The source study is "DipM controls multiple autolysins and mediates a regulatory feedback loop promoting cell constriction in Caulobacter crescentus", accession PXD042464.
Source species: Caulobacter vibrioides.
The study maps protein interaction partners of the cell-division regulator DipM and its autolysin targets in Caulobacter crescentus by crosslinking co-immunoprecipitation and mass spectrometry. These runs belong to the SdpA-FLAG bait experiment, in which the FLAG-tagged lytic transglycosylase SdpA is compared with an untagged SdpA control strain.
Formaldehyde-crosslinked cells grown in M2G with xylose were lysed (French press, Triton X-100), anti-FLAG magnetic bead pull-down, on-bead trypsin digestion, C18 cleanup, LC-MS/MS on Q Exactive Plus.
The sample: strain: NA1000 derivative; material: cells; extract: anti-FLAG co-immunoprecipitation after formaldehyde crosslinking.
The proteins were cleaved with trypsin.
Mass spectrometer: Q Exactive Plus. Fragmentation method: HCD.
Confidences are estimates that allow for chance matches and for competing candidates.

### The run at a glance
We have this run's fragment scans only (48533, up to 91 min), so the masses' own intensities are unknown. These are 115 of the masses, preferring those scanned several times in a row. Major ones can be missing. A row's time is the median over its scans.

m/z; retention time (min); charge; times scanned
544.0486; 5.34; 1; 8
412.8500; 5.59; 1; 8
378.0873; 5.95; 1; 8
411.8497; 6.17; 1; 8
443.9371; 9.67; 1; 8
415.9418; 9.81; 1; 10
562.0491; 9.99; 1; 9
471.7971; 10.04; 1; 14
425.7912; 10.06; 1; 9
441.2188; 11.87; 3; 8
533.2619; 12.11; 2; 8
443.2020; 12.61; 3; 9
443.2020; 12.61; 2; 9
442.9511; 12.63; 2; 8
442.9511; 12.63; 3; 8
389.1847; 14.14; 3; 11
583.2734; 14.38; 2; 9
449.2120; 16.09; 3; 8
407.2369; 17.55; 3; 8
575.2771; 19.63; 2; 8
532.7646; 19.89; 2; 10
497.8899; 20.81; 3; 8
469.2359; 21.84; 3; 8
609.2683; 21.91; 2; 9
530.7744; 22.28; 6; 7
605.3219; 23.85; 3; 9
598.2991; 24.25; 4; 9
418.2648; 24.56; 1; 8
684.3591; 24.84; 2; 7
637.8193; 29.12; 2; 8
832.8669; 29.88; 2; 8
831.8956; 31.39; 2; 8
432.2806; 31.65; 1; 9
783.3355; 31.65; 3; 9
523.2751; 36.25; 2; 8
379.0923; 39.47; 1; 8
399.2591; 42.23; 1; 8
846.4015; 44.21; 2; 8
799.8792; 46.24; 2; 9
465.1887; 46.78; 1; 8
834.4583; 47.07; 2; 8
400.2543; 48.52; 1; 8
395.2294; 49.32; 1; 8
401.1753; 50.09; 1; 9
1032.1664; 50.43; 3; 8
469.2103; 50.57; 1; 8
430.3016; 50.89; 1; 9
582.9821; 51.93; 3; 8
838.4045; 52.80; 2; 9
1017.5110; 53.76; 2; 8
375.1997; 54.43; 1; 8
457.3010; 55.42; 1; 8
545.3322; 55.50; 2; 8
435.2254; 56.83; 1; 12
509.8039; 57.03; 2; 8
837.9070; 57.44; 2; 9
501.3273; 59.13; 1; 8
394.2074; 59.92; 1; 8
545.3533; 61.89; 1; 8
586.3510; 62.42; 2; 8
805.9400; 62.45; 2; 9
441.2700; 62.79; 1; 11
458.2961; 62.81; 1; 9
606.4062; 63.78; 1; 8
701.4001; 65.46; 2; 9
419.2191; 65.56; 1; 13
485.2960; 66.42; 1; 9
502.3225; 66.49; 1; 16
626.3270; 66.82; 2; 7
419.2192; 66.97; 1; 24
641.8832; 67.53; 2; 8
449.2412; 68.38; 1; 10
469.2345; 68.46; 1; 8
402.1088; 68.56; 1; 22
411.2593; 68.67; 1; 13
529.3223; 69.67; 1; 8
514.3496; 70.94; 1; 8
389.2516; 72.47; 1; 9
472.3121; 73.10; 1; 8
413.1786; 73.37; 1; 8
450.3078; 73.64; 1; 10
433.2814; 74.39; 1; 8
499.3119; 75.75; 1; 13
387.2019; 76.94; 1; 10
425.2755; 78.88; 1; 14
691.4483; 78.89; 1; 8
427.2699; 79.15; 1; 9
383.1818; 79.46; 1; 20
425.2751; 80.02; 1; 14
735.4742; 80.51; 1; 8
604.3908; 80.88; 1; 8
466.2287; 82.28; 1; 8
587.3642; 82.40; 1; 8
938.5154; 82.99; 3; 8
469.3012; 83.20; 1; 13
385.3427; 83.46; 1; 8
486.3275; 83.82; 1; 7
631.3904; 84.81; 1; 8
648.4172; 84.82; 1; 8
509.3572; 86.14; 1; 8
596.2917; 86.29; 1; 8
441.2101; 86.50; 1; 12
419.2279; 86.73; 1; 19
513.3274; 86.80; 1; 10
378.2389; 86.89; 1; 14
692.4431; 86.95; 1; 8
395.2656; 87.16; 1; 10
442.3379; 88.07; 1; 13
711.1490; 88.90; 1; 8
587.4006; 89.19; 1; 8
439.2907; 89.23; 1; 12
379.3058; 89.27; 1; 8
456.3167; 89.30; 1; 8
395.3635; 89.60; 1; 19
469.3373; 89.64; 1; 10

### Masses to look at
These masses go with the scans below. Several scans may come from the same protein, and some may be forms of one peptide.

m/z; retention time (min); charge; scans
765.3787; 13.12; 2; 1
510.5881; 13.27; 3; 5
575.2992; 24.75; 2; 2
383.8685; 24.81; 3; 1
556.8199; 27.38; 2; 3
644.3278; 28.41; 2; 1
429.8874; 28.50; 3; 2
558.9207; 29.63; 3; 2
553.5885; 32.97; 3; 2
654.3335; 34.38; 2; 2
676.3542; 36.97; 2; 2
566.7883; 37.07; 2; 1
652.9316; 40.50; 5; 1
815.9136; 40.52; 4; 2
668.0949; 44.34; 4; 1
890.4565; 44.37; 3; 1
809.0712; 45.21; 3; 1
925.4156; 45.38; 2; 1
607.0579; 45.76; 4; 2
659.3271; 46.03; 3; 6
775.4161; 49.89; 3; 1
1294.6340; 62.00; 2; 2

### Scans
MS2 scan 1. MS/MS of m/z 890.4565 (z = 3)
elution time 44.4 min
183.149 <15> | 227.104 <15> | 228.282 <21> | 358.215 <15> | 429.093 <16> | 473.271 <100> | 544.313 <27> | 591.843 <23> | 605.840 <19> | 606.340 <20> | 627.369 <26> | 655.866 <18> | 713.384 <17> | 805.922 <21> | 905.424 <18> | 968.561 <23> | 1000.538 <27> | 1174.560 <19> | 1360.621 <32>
Assignment: WRGVKPEFPLVDADTGEEVAPAGTK, probability 0.90
Source protein: DNA-directed RNA polymerase subunit beta (rpoB, B8GZW7)
Interpreted peaks: y(5) (473.271), y(6) +A (544.313), y(12) (1174.560), y(14) +DA (1360.621), b(5) (627.369), b(8) +PEF (1000.538), b(10)(2+) +PL (605.840), b(14)(2+) (805.922), int. PE (227.104), int. FPL (358.215), b(10)(2+)+i (606.340)

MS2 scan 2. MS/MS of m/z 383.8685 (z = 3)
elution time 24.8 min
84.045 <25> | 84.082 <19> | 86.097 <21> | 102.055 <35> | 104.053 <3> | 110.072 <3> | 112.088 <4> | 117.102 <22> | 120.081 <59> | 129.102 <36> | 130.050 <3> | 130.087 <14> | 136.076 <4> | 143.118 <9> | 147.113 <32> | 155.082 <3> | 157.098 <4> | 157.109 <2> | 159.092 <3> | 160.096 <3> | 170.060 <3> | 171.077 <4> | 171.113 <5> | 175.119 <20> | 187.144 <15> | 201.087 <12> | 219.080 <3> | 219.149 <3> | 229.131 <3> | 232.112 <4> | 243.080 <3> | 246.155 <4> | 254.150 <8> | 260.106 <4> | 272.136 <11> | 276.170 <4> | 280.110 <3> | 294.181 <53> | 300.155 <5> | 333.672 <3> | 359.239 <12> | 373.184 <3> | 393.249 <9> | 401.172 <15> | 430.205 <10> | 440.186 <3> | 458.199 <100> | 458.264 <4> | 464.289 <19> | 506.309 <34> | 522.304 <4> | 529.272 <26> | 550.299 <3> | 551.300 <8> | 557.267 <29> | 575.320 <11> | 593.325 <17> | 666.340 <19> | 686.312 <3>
Assignment: RDEGVEAVFK, probability 0.99
Source protein: DNA-directed RNA polymerase subunit beta (rpoB, B8GZW7)
Interpreted peaks: y(1) +K (147.113), y(2) +F (294.181), y(3) +V (393.249), y(4) +A (464.289), y(5) +E (593.325), b(2) +RD (272.136), b(4) +EG (458.199), b(5) +V (557.267), b(6) +E (686.312), y(1)-H2O (129.102), y(1)-NH3 (130.087), y(2)-H2O (276.170), y(5)-H2O (575.320), b(4)-H2O (440.186), a(3) (373.184), a(4) (430.205), a(5) (529.272), int. AV-CO (143.118), int. GV (157.098), int. AV (171.113), int. EA (201.087), int. VEA (300.155), immonium E-H2O (84.045), immonium K-NH3 (84.082), immonium E (102.055), immonium R-NH3 (112.088), immonium F (120.081)

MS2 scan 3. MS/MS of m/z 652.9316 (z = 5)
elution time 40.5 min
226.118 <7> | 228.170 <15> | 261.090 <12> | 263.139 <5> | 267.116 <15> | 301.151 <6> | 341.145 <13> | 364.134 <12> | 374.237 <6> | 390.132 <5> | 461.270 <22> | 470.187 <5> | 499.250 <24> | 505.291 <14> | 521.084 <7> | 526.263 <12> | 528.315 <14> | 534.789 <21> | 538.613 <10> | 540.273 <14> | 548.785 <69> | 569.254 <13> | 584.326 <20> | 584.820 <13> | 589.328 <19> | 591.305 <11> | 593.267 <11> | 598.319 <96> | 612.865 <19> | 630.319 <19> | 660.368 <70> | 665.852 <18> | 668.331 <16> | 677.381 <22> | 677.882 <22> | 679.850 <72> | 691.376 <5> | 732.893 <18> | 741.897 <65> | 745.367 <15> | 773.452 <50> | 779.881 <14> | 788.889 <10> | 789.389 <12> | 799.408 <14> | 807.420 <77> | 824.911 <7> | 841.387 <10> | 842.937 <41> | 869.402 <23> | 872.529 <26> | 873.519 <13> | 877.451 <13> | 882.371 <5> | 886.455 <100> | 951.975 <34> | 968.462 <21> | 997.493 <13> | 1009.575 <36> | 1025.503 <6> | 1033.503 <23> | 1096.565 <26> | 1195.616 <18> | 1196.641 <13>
Assignment: VKDGKPQDEVVYMSAMEESKHVIAQSNIK, probability 0.99
Source protein: DNA-directed RNA polymerase subunit beta (rpoB, B8GZW7)
Interpreted peaks: y(3) +NIK (374.237), y(4) +S (461.270), y(5) +Q (589.328), y(6) +A (660.368), y(7) +I (773.452), y(8) +V (872.529), y(9) +H (1009.575), y(9)(2+) (505.291), y(11)(2+) +SK (612.865), y(12)(2+) +E (677.381), y(13)(2+) +E (741.897), y(14)(2+) +M (807.420), y(14)(3+) (538.613), y(15)(2+) +A (842.937), y(16)(2+) +S (886.455), y(16)(3+) (591.305), y(17)(2+) +M (951.975), y(18)(2+) +Y (1033.503), b(2) +VK (228.170), b(5) +DGK (528.315), b(9) (997.493), b(9)(2+) (499.250), b(10) +V (1096.565), b(10)(2+) (548.785), b(11) +V (1195.616), b(11)(2+) (598.319), b(12)(2+) +Y (679.850), b(13)(2+) +M (745.367), b(14)(2+) +S (788.889), b(14)(3+) (526.263), y(13)-H2O(2+) (732.893), y(16)-H2O(2+) (877.451), b(10)-NH3(2+) (540.273), b(14)-H2O(2+) (779.881), int. PQ (226.118), int. ME (261.090), int. VY (263.139), int. KDG (301.151), int. PQD (341.145), int. MEE (390.132), int. PQDE (470.187), int. PQDEV (569.254), y(12)(2+)+i (677.882), b(14)(2+)+i (789.389)

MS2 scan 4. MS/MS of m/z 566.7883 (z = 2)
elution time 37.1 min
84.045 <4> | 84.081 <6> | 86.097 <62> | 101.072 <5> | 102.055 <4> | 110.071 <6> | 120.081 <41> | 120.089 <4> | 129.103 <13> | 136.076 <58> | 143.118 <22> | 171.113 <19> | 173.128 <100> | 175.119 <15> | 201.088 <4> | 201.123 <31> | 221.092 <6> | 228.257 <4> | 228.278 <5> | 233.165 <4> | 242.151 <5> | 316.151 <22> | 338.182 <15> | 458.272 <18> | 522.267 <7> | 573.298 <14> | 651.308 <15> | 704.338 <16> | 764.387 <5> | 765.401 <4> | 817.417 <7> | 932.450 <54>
Assignment: TVDLMDVSPR, probability 0.99
Source protein: DNA-directed RNA polymerase subunit beta (rpoB, B8GZW7)
Interpreted peaks: y(1) +R (175.119), y(4) +VSP (458.272), y(5) +D (573.298), y(6) +M (704.338), y(7) +L (817.417), y(8) +D (932.450), b(2) +TV (201.123), b(3) +D (316.151), a(2) (173.128), immonium L/I (86.097)

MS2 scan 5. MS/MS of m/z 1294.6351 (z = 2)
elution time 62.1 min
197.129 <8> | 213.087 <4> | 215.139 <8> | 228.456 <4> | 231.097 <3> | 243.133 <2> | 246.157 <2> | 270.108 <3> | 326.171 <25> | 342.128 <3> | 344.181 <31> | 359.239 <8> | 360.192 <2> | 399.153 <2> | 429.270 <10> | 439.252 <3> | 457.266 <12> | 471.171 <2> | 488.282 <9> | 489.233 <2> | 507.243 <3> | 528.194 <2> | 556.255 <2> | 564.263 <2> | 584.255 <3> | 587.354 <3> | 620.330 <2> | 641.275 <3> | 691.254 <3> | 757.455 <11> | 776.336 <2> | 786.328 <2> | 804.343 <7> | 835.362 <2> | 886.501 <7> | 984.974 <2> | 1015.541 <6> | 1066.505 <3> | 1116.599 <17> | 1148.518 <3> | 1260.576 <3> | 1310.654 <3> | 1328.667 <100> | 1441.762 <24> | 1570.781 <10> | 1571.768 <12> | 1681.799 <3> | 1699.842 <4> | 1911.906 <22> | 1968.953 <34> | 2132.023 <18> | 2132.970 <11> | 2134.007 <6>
Assignment: LTEIYGPDEELPDTEEGLVELAR, probability 0.99
Source protein: DNA-directed RNA polymerase subunit beta (rpoB, B8GZW7)
Interpreted peaks: y(2) +AR (246.157), y(3) +L (359.239), y(4) +E (488.282), y(5) +V (587.354), y(7) +GL (757.455), y(8) +E (886.501), y(9) +E (1015.541), y(10) +T (1116.599), y(12) +PD (1328.667), y(13) +L (1441.762), y(14) +E (1570.781), y(15) +E (1699.842), y(17) +PD (1911.906), y(18) +G (1968.953), y(18)(2+) (984.974), y(19) +Y (2132.023), y(19)(2+) (1066.505), b(2) +LT (215.139), b(3) +E (344.181), b(4) +I (457.266), b(5) +Y (620.330), y(12)-H2O (1310.654), b(2)-H2O (197.129), b(3)-H2O (326.171), b(4)-H2O (439.252), a(4) (429.270), int. PD (213.087), int. TE (231.097), int. EI (243.133), int. GPD (270.108), int. PDE (342.128), int. GPDE (399.153), int. PDEE (471.171), int. TEIY (507.243), int. PDEEL (584.255)

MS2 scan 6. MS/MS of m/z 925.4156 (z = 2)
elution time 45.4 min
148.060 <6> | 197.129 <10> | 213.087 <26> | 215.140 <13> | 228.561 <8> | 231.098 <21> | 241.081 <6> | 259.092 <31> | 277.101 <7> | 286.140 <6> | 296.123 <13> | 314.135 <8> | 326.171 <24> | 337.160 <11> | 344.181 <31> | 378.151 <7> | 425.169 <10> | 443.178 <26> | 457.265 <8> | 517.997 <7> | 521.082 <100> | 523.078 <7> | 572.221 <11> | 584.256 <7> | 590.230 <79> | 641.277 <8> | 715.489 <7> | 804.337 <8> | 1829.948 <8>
Against scan 5, the neutral mass is about 738.44 Da lighter. The peaks in common include that scan's b(2), b(3) and b(4). Moved by the same mass: scan 5's y(8) to 148.060 (y(1) here), y(9) to 277.101 (y(2) here), y(10) to 378.151 (y(3) here), y(12) to 590.230 (y(5) here).
Assignment: LTEIYGPDEELPDTEE, probability 0.90
Source protein: DNA-directed RNA polymerase subunit beta (rpoB, B8GZW7)
Interpreted peaks: y(1) +E (148.060), y(2) +E (277.101), y(3) +T (378.151), y(5) +PD (590.230), b(2) +LT (215.140), b(3) +E (344.181), b(4) +I (457.265), y(2)-H2O (259.092), y(5)-H2O (572.221), b(2)-H2O (197.129), b(3)-H2O (326.171), int. PD (213.087), int. TE (231.098), int. PDT-H2O (296.123), int. PDT (314.135), int. PDTE (443.178), int. PDEEL (584.256)

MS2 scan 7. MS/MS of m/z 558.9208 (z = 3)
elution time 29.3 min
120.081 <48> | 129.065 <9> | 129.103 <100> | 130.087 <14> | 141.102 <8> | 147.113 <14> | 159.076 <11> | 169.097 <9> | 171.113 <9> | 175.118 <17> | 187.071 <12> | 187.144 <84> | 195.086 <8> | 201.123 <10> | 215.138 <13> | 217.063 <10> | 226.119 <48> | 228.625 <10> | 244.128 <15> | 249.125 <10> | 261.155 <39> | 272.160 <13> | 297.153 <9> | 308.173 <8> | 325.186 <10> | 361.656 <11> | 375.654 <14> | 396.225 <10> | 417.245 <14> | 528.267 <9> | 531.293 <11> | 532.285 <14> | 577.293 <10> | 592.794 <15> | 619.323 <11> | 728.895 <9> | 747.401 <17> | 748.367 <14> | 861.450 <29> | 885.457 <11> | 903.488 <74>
Assignment: M[Oxidation]DDIEGHLEMAGVNK, probability 0.99
Source protein: DNA-directed RNA polymerase subunit beta (rpoB, B8GZW7)
Interpreted peaks: y(1) +K (147.113), y(2) +N (261.155), y(4) +GV (417.245), y(6) +MA (619.323), y(7) +E (748.367), y(8) +L (861.450), y(10)(2+) +GH (528.267), y(11)(2+) +E (592.794), y(1)-H2O (129.103), y(1)-NH3 (130.087), y(2)-NH3 (244.128), int. GHL (308.173)

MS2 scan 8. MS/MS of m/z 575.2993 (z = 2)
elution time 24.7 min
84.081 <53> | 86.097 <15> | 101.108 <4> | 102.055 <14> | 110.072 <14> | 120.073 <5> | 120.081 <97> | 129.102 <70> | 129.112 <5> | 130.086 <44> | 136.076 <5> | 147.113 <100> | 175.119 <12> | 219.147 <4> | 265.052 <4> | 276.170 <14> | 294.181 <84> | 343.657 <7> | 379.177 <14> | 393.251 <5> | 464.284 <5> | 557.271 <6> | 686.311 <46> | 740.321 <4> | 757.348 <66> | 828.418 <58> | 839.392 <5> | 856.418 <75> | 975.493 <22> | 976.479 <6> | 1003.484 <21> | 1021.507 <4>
Same neutral mass as scan 2, at another charge and at about the same time. Recurring here: scan 2's b(5), b(6), y(1), y(2), y(3) and y(4).
Assignment: RDEGVEAVFK, probability 0.99
Source protein: DNA-directed RNA polymerase subunit beta (rpoB, B8GZW7)
Interpreted peaks: y(1) +K (147.113), y(2) +F (294.181), y(3) +V (393.251), y(4) +A (464.284), b(5) (557.271), b(6) +E (686.311), b(6)(2+) (343.657), b(7) +A (757.348), b(7)(2+) (379.177), b(8) +V (856.418), b(9) +F (1003.484), y(1)-H2O (129.102), y(1)-NH3 (130.086), y(2)-H2O (276.170), b(7)-NH3 (740.321), b(8)-NH3 (839.392), a(1) (129.112), a(8) (828.418), a(9) (975.493), immonium K-NH3 (84.081), immonium K (101.108), immonium E (102.055), immonium F (120.081)

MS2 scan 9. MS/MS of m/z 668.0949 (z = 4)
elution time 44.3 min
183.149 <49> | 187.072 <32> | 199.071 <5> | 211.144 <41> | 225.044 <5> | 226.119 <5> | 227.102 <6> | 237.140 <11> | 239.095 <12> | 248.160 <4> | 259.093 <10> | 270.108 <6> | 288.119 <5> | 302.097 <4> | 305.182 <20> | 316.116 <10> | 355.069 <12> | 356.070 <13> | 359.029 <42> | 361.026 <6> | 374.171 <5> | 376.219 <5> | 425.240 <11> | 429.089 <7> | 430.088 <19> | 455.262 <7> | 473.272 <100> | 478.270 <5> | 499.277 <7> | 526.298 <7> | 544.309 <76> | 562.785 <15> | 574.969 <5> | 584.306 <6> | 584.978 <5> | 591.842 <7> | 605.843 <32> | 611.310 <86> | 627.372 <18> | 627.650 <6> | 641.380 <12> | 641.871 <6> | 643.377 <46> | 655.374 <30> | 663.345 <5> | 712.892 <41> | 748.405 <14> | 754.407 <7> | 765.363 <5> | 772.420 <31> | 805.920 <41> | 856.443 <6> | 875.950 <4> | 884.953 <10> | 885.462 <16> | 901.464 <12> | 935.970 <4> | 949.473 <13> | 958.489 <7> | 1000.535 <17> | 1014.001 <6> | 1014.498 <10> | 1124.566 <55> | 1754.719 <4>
Same neutral mass as scan 1, in a different charge state and at about the same time. Recurring here: that scan's b(5), b(8), b(10)(2+), b(14)(2+), y(5) and y(6).
Assignment: WRGVKPEFPLVDADTGEEVAPAGTK, probability 0.99
Source protein: DNA-directed RNA polymerase subunit beta (rpoB, B8GZW7)
Interpreted peaks: y(2) +TK (248.160), y(3) +G (305.182), y(4) +A (376.219), y(5) +P (473.272), y(5)(2+) (237.140), y(6) +A (544.309), y(7) +V (643.377), y(8) +E (772.420), y(9) +E (901.464), y(10) +G (958.489), b(4) (499.277), b(5) +K (627.372), b(8) +PEF (1000.535), b(10)(2+) +PL (605.843), b(11)(2+) +V (655.374), b(12)(2+) +D (712.892), b(13)(2+) +A (748.405), b(14)(2+) +D (805.920), b(15)(2+) +T (856.443), b(16)(2+) +G (884.953), b(17)(2+) +E (949.473), b(18)(2+) +E (1014.001), y(5)-H2O (455.262), y(6)-H2O (526.298), y(8)-H2O (754.407), b(16)-H2O(2+) (875.950), int. PL-CO (183.149), int. DA (187.072), int. PL (211.144), int. PAG (226.119), int. PE (227.102), int. EE (259.093), int. ADT-H2O (270.108), int. ADT (288.119), int. DAD (302.097), int. GEE (316.116), int. PEF (374.171), int. PLVD (425.240), int. PEFPL (584.306), b(16)(2+)+i (885.462), b(18)(2+)+i (1014.498)

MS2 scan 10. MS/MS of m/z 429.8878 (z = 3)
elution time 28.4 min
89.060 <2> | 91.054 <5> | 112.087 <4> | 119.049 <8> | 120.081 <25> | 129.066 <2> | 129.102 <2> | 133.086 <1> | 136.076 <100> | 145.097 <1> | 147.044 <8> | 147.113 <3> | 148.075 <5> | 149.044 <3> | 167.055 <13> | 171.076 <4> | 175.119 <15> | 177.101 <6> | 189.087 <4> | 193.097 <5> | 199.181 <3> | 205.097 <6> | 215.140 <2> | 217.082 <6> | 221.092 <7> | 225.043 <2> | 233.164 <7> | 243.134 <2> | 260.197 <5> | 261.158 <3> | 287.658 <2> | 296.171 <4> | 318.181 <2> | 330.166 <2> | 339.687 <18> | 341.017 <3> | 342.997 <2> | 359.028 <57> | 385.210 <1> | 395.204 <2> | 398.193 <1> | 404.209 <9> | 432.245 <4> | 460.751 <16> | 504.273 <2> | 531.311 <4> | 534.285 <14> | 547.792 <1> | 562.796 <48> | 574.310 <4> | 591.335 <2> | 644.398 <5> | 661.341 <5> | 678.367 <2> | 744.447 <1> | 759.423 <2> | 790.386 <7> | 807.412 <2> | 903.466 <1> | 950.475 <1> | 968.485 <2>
Assignment: YGFIESPYRR, probability 0.99
Source protein: DNA-directed RNA polymerase subunit beta (rpoB, B8GZW7)
Interpreted peaks: y(1) +R (175.119), y(4) +PYR (591.335), y(4)(2+) (296.171), y(5) +S (678.367), y(5)(2+) (339.687), y(6) +E (807.412), y(6)(2+) (404.209), y(7)(2+) +I (460.751), y(8)(2+) +F (534.285), y(9)(2+) +G (562.796), b(2) +YG (221.092), y(4)-NH3 (574.310), y(4)-NH3(2+) (287.658), y(5)-NH3 (661.341), y(6)-NH3 (790.386), y(6)-H2O(2+) (395.204), y(7)-NH3 (903.466), a(2) (193.097), int. GF-CO (177.101), int. GF (205.097), int. IE-CO (215.140), int. FI-CO (233.164), int. IE (243.134), int. FI (261.158), int. GFI (318.181), immonium R-NH3 (112.087), immonium F (120.081), immonium Y (136.076)
Apparently also in the isolation window: TDLVGDLK (2+, m/z 430.74): y(1) (147.113), b(2) (217.082), y(2) (260.197), b(3) (330.166), y(4) (432.245), y(5) (531.311), y(6) (644.398), y(7) (759.423)

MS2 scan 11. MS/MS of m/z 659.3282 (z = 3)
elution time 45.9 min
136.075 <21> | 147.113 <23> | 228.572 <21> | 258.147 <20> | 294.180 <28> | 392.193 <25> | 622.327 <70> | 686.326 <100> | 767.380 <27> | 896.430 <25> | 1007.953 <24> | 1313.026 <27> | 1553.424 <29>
Assignment: VM[Oxidation]RPGEPPTVEAAEAMFK, probability 0.90
Source protein: DNA-directed RNA polymerase subunit beta (rpoB, B8GZW7)
Interpreted peaks: y(1) +K (147.113), y(2) +F (294.180), y(7) (767.380), y(8) +E (896.430), b(6) (686.326), b(7)(2+) +P (392.193), b(6)-CH4SO (622.327)

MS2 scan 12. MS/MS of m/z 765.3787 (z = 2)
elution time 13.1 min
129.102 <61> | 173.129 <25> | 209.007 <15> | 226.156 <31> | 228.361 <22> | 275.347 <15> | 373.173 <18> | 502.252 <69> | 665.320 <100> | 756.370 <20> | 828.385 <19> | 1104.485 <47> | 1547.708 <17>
Assignment: VTPKGESPMTPEEK, probability 0.60 / another sequence or form, probability 0.40
Source protein: DNA-directed RNA polymerase subunit beta (rpoB, B8GZW7), if the peptide is right
Interpreted peaks: y(4) (502.252), y(10) (1104.485), y(12)(2+) +PK (665.320), y(1)-H2O (129.102), a(2) (173.129), precursor-H2O(2+) (756.370), int. PK (226.156)

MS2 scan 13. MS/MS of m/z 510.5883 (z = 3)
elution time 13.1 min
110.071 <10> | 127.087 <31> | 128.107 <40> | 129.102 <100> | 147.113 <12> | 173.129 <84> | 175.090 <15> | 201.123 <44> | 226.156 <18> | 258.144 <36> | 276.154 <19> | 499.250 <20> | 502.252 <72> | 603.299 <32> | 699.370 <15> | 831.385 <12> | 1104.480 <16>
Assignment: VTPKGESPMTPEEK, probability 0.99
Source protein: DNA-directed RNA polymerase subunit beta (rpoB, B8GZW7)
Interpreted peaks: y(1) +K (147.113), y(2) +E (276.154), y(4) +PE (502.252), y(5) +T (603.299), y(7) +PM (831.385), y(10) +GES (1104.480), b(2) +VT (201.123), b(7) (699.370), y(1)-H2O (129.102), y(2)-H2O (258.144), a(2) (173.129), int. PK (226.156), int. PKGES (499.250)

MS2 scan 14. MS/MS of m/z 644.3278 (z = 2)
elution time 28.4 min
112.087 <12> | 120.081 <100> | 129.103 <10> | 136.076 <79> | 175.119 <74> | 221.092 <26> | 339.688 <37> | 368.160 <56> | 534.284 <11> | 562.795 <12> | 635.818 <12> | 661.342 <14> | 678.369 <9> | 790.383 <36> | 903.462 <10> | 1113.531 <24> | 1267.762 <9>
Same neutral mass as scan 10, at another charge and at about the same time. Shared peaks include that scan's b(2), y(1), y(5), y(5)(2+), y(8)(2+) and y(9)(2+).
Assignment: YGFIESPYRR, probability 0.99
Source protein: DNA-directed RNA polymerase subunit beta (rpoB, B8GZW7)
Interpreted peaks: y(1) +R (175.119), y(5) (678.369), y(5)(2+) (339.688), y(8)(2+) +FIE (534.284), y(9)(2+) +G (562.795), b(2) +YG (221.092), b(3) +F (368.160), b(9) (1113.531), y(5)-NH3 (661.342), y(6)-NH3 (790.383), y(7)-NH3 (903.462), precursor-NH3(2+) (635.818), immonium R-NH3 (112.087), immonium F (120.081), immonium Y (136.076)

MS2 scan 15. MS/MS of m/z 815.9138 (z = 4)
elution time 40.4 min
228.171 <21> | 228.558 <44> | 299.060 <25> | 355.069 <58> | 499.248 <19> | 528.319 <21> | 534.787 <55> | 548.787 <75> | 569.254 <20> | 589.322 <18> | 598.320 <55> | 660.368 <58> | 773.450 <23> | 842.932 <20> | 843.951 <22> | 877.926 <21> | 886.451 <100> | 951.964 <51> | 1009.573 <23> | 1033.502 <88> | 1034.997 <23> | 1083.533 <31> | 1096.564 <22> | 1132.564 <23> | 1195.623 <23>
The same neutral mass as scan 3, in a different charge state and at about the same time. Shared peaks include scan 3's y(5), y(6), y(7), y(9), y(15)(2+), y(16)(2+), y(17)(2+) and y(18)(2+).
Assignment: VKDGKPQDEVVYMSAMEESKHVIAQSNIK, probability 0.90
Source protein: DNA-directed RNA polymerase subunit beta (rpoB, B8GZW7)
Interpreted peaks: y(5) (589.322), y(6) +A (660.368), y(7) +I (773.450), y(9) +HV (1009.573), y(15)(2+) (842.932), y(16)(2+) +S (886.451), y(17)(2+) +M (951.964), y(18)(2+) +Y (1033.502), y(20)(2+) +VV (1132.564), b(2) +VK (228.171), b(5) +DGK (528.319), b(9)(2+) (499.248), b(10) +V (1096.564), b(10)(2+) (548.787), b(11) +V (1195.623), b(11)(2+) (598.320), y(16)-NH3(2+) (877.926), int. PQDEV (569.254)

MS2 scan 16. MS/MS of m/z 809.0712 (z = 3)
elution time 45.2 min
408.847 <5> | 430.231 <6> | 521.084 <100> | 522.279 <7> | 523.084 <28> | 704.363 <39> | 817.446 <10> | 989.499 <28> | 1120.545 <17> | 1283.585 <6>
Assignment: SVKDIKEQDVYMGDIPLMTDK, probability 0.90
Source protein: DNA-directed RNA polymerase subunit beta (rpoB, B8GZW7)
Interpreted peaks: y(6) (704.363), y(7) +I (817.446), y(9) +GD (989.499), y(10) +M (1120.545), y(11) +Y (1283.585), b(4) (430.231), b(9)(2+) (522.279)

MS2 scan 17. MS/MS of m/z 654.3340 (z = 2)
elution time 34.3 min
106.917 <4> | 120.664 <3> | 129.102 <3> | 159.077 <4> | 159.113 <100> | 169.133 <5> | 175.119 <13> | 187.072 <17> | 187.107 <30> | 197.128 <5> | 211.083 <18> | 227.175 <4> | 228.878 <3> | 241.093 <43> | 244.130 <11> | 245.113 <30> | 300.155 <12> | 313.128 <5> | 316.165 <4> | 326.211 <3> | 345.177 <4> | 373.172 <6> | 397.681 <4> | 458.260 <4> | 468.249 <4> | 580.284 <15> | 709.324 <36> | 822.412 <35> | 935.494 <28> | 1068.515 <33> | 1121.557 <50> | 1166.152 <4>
Assignment: SVGELLENQYR, probability 0.99
Source protein: DNA-directed RNA polymerase subunit beta (rpoB, B8GZW7)
Interpreted peaks: y(1) +R (175.119), y(4) +NQY (580.284), y(5) +E (709.324), y(6) +L (822.412), y(7) +L (935.494), y(7)(2+) (468.249), y(9) +GE (1121.557), b(2) +SV (187.107), b(3) +G (244.130), b(4) +E (373.172), a(2) (159.113), a(4) (345.177), int. GE-CO (159.077), int. GE (187.072), int. LL (227.175), int. GEL (300.155)

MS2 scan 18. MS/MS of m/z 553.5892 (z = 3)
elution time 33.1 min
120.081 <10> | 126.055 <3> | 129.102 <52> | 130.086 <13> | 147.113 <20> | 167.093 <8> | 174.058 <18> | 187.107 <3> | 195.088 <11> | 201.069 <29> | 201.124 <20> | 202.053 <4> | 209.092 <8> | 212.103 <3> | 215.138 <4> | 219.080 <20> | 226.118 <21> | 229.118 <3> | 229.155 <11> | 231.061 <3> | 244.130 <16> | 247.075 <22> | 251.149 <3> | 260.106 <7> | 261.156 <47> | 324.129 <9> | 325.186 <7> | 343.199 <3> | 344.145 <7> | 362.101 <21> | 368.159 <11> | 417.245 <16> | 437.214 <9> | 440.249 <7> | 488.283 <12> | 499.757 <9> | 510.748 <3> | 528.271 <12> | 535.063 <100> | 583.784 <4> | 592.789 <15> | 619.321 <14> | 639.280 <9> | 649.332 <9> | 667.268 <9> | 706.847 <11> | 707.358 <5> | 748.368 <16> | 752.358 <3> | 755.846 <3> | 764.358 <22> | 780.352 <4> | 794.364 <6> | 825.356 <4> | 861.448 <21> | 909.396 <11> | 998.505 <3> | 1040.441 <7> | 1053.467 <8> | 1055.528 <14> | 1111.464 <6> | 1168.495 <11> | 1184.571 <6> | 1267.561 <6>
Relative to scan 7, the neutral mass is about 15.99 Da lighter. Recurring here: scan 7's y(1), y(2), y(4), y(6), y(7), y(8), y(10)(2+) and y(11)(2+).
Assignment: MDDIEGHLEMAGVNK, probability 0.99
Source protein: DNA-directed RNA polymerase subunit beta (rpoB, B8GZW7)
Interpreted peaks: y(1) +K (147.113), y(2) +N (261.156), y(4) +GV (417.245), y(5) +A (488.283), y(6) +M (619.321), y(7) +E (748.368), y(8) +L (861.448), y(9) +H (998.505), y(9)(2+) (499.757), y(10) +G (1055.528), y(10)(2+) (528.271), y(11) +E (1184.571), y(11)(2+) (592.789), y(12)(2+) +I (649.332), y(13)(2+) +D (706.847), y(14)(2+) +D (764.358), b(2) +MD (247.075), b(3) +D (362.101), b(9) (1040.441), y(1)-H2O (129.102), y(1)-NH3 (130.086), y(2)-NH3 (244.130), y(3)-NH3 (343.199), y(11)-H2O(2+) (583.784), y(14)-NH3(2+) (755.846), a(2) (219.080), int. GH-CO (167.093), int. GH (195.088), int. DI-CO (201.124), int. DI (229.118), int. DD (231.061), int. HL (251.149), int. MAG (260.106), int. EGH (324.129), int. DDI (344.145), int. IEGH (437.214)

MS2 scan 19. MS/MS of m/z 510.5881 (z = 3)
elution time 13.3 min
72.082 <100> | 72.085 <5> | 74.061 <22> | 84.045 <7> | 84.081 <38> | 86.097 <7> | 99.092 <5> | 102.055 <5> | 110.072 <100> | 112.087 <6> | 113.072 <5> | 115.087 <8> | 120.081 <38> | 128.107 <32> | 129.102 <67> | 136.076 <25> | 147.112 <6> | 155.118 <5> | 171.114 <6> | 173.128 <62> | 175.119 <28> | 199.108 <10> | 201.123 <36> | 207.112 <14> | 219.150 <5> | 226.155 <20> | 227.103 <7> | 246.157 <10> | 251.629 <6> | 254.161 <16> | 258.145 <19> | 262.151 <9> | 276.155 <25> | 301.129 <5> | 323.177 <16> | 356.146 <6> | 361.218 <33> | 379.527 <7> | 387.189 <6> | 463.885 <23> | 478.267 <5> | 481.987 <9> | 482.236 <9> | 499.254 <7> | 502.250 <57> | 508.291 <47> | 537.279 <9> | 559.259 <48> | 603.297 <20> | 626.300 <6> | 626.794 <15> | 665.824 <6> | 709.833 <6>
The same precursor as scan 13 and at about the same time. The peaks in common include scan 13's b(2), y(1), y(2), y(4) and y(5).
Assignment: VTPKGESPMTPEEK, probability 0.90
Source protein: DNA-directed RNA polymerase subunit beta (rpoB, B8GZW7)
Interpreted peaks: y(1) +K (147.112), y(1)(2+) (74.061), y(2) +E (276.155), y(4) +PE (502.250), y(4)(2+) (251.629), y(5) +T (603.297), b(2) +VT (201.123), y(1)-H2O (129.102), y(2)-H2O (258.145), y(3)-H2O (387.189), a(2) (173.128), int. PEE (356.146), int. PKGES (499.254), immonium V (72.082), immonium E-H2O (84.045), immonium K-NH3 (84.081), immonium E (102.055)

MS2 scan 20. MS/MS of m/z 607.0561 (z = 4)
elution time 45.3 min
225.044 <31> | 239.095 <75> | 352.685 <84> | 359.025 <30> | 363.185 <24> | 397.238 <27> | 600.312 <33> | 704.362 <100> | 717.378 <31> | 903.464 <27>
Assignment: SVKDIKEQDVYMGDIPLMTDK, probability 0.60 / another sequence or form, probability 0.40
Source protein: DNA-directed RNA polymerase subunit beta (rpoB, B8GZW7), if the peptide is right
Interpreted peaks: y(3) +TDK (363.185), y(6) +PLM (704.362), y(6)(2+) (352.685)

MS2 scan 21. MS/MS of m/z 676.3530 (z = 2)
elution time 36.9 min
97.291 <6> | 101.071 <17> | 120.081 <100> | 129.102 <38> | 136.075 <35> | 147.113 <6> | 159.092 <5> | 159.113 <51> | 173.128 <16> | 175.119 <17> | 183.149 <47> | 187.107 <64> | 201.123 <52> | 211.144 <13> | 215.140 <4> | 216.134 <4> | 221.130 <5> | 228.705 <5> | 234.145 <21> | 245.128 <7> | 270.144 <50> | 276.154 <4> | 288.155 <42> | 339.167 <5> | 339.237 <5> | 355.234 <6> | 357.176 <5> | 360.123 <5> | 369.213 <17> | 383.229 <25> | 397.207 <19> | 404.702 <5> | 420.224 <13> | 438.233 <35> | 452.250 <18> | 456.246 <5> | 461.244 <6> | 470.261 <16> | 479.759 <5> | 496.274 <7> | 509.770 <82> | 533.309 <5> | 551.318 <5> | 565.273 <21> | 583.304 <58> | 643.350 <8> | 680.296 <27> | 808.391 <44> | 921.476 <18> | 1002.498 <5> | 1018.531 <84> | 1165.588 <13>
Assignment: SVFPIKDFNER, probability 0.99
Source protein: DNA-directed RNA polymerase subunit beta (rpoB, B8GZW7)
Interpreted peaks: y(1) +R (175.119), y(4) +FNE (565.273), y(5) +D (680.296), y(6) +K (808.391), y(6)(2+) (404.702), y(7) +I (921.476), y(7)(2+) (461.244), y(8) +P (1018.531), y(8)(2+) (509.770), y(9) +F (1165.588), y(9)(2+) (583.304), b(2) +SV (187.107), a(2) (159.113), int. PI-CO (183.149), int. PI (211.144), int. FP (245.128), int. PIK (339.237), immonium F (120.081)

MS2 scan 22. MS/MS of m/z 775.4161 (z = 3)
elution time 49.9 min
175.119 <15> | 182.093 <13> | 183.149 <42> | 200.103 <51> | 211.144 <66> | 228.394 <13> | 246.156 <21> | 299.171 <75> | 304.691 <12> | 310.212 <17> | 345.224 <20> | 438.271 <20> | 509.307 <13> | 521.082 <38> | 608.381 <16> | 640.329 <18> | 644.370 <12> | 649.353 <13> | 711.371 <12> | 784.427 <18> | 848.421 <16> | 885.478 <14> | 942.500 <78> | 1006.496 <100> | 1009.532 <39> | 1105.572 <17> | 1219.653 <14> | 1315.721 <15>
Assignment: QAVPLVQSDAPLVGTGM[Oxidation]EAVVAR, probability 0.99
Source protein: DNA-directed RNA polymerase subunit beta (rpoB, B8GZW7)
Interpreted peaks: y(1) +R (175.119), y(2) +A (246.156), y(3) +V (345.224), y(6) +EAV (644.370), y(8) +GM[Oxidation] (848.421), y(10) +GT (1006.496), y(11) +V (1105.572), b(2) +QA (200.103), b(3) +V (299.171), b(5) +PL (509.307), b(6) +V (608.381), b(10) (1009.532), b(12) +PL (1219.653), y(8)-CH4SO (784.427), y(9)-CH4SO (885.478), y(10)-CH4SO (942.500), y(13)-H2O(2+) (649.353), b(2)-H2O (182.093), int. PL-CO (183.149), int. PL (211.144), int. VPL (310.212), int. PLVQ (438.271), int. PLVQSD (640.329)

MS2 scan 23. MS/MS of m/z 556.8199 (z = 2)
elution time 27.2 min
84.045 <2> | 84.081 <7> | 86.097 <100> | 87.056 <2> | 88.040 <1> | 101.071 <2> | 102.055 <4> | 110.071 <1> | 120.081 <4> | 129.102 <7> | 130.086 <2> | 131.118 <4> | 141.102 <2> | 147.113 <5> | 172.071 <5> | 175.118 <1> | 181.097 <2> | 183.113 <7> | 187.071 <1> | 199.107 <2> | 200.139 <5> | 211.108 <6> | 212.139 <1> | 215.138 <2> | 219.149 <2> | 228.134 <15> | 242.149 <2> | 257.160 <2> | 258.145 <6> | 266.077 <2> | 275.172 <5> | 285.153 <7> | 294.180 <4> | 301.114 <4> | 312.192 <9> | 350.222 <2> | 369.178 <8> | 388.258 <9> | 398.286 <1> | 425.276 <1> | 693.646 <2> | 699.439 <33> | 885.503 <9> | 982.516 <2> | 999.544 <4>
Assignment: INGEPTLLQK, probability 0.99
Source protein: DNA-directed RNA polymerase subunit beta (rpoB, B8GZW7)
Interpreted peaks: y(1) +K (147.113), y(2) +Q (275.172), y(3) +L (388.258), y(6) +PTL (699.439), y(6)(2+) (350.222), y(8) +GE (885.503), y(9) +N (999.544), b(2) +IN (228.134), b(3) +G (285.153), y(1)-H2O (129.102), y(1)-NH3 (130.086), y(2)-NH3 (258.145), y(9)-NH3 (982.516), b(2)-NH3 (211.108), a(2) (200.139), a(3) (257.160), int. NG (172.071), int. PT-H2O (181.097), int. GE (187.071), int. PT (199.107), int. TL (215.138), int. LQ (242.149), int. PTL-H2O (294.180), int. NGE (301.114), int. PTL (312.192), int. PTLL (425.276), immonium E-H2O (84.045), immonium K-NH3 (84.081), immonium L/I (86.097), immonium N (87.056), immonium Q (101.071), immonium E (102.055)

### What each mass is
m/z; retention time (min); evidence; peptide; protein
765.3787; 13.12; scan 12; VTPKGESPMTPEEK (uncertain); rpoB, if the peptide is right
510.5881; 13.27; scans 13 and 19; VTPKGESPMTPEEK; rpoB
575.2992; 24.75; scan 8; RDEGVEAVFK; rpoB
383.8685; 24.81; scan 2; RDEGVEAVFK; rpoB
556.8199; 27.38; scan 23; INGEPTLLQK; rpoB
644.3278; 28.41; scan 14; YGFIESPYRR; rpoB
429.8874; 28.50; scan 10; YGFIESPYRR; rpoB
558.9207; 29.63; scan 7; M[Oxidation]DDIEGHLEMAGVNK; rpoB
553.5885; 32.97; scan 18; MDDIEGHLEMAGVNK; rpoB
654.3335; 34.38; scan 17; SVGELLENQYR; rpoB
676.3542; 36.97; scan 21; SVFPIKDFNER; rpoB
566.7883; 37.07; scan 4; TVDLMDVSPR; rpoB
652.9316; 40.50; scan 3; VKDGKPQDEVVYMSAMEESKHVIAQSNIK; rpoB
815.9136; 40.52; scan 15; VKDGKPQDEVVYMSAMEESKHVIAQSNIK; rpoB
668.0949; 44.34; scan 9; WRGVKPEFPLVDADTGEEVAPAGTK; rpoB
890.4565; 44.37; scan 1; WRGVKPEFPLVDADTGEEVAPAGTK; rpoB
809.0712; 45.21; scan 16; SVKDIKEQDVYMGDIPLMTDK; rpoB
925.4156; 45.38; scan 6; LTEIYGPDEELPDTEE; rpoB
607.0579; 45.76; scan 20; SVKDIKEQDVYMGDIPLMTDK (uncertain); rpoB, if the peptide is right
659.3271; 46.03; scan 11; VM[Oxidation]RPGEPPTVEAAEAMFK; rpoB
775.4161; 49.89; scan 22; QAVPLVQSDAPLVGTGM[Oxidation]EAVVAR; rpoB
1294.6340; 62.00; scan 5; LTEIYGPDEELPDTEEGLVELAR; rpoB

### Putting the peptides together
- Scans 1, 2, 3, 4, 5, 6, 7, 8, 9, 10, 11, 13, 14, 15, 16, 17, 18, 19, 21, 22 and 23: 15 peptides of DNA-directed RNA polymerase subunit beta (rpoB, B8GZW7). These scans cover residues 49-69, 119-139, 252-276, 377-394, 463-473, 592-630, 645-654, 656-665, 695-717, 893-906, 1166-1188 and 1206-1220 of its 1356 residues. Scans 12 and 20 may belong here too.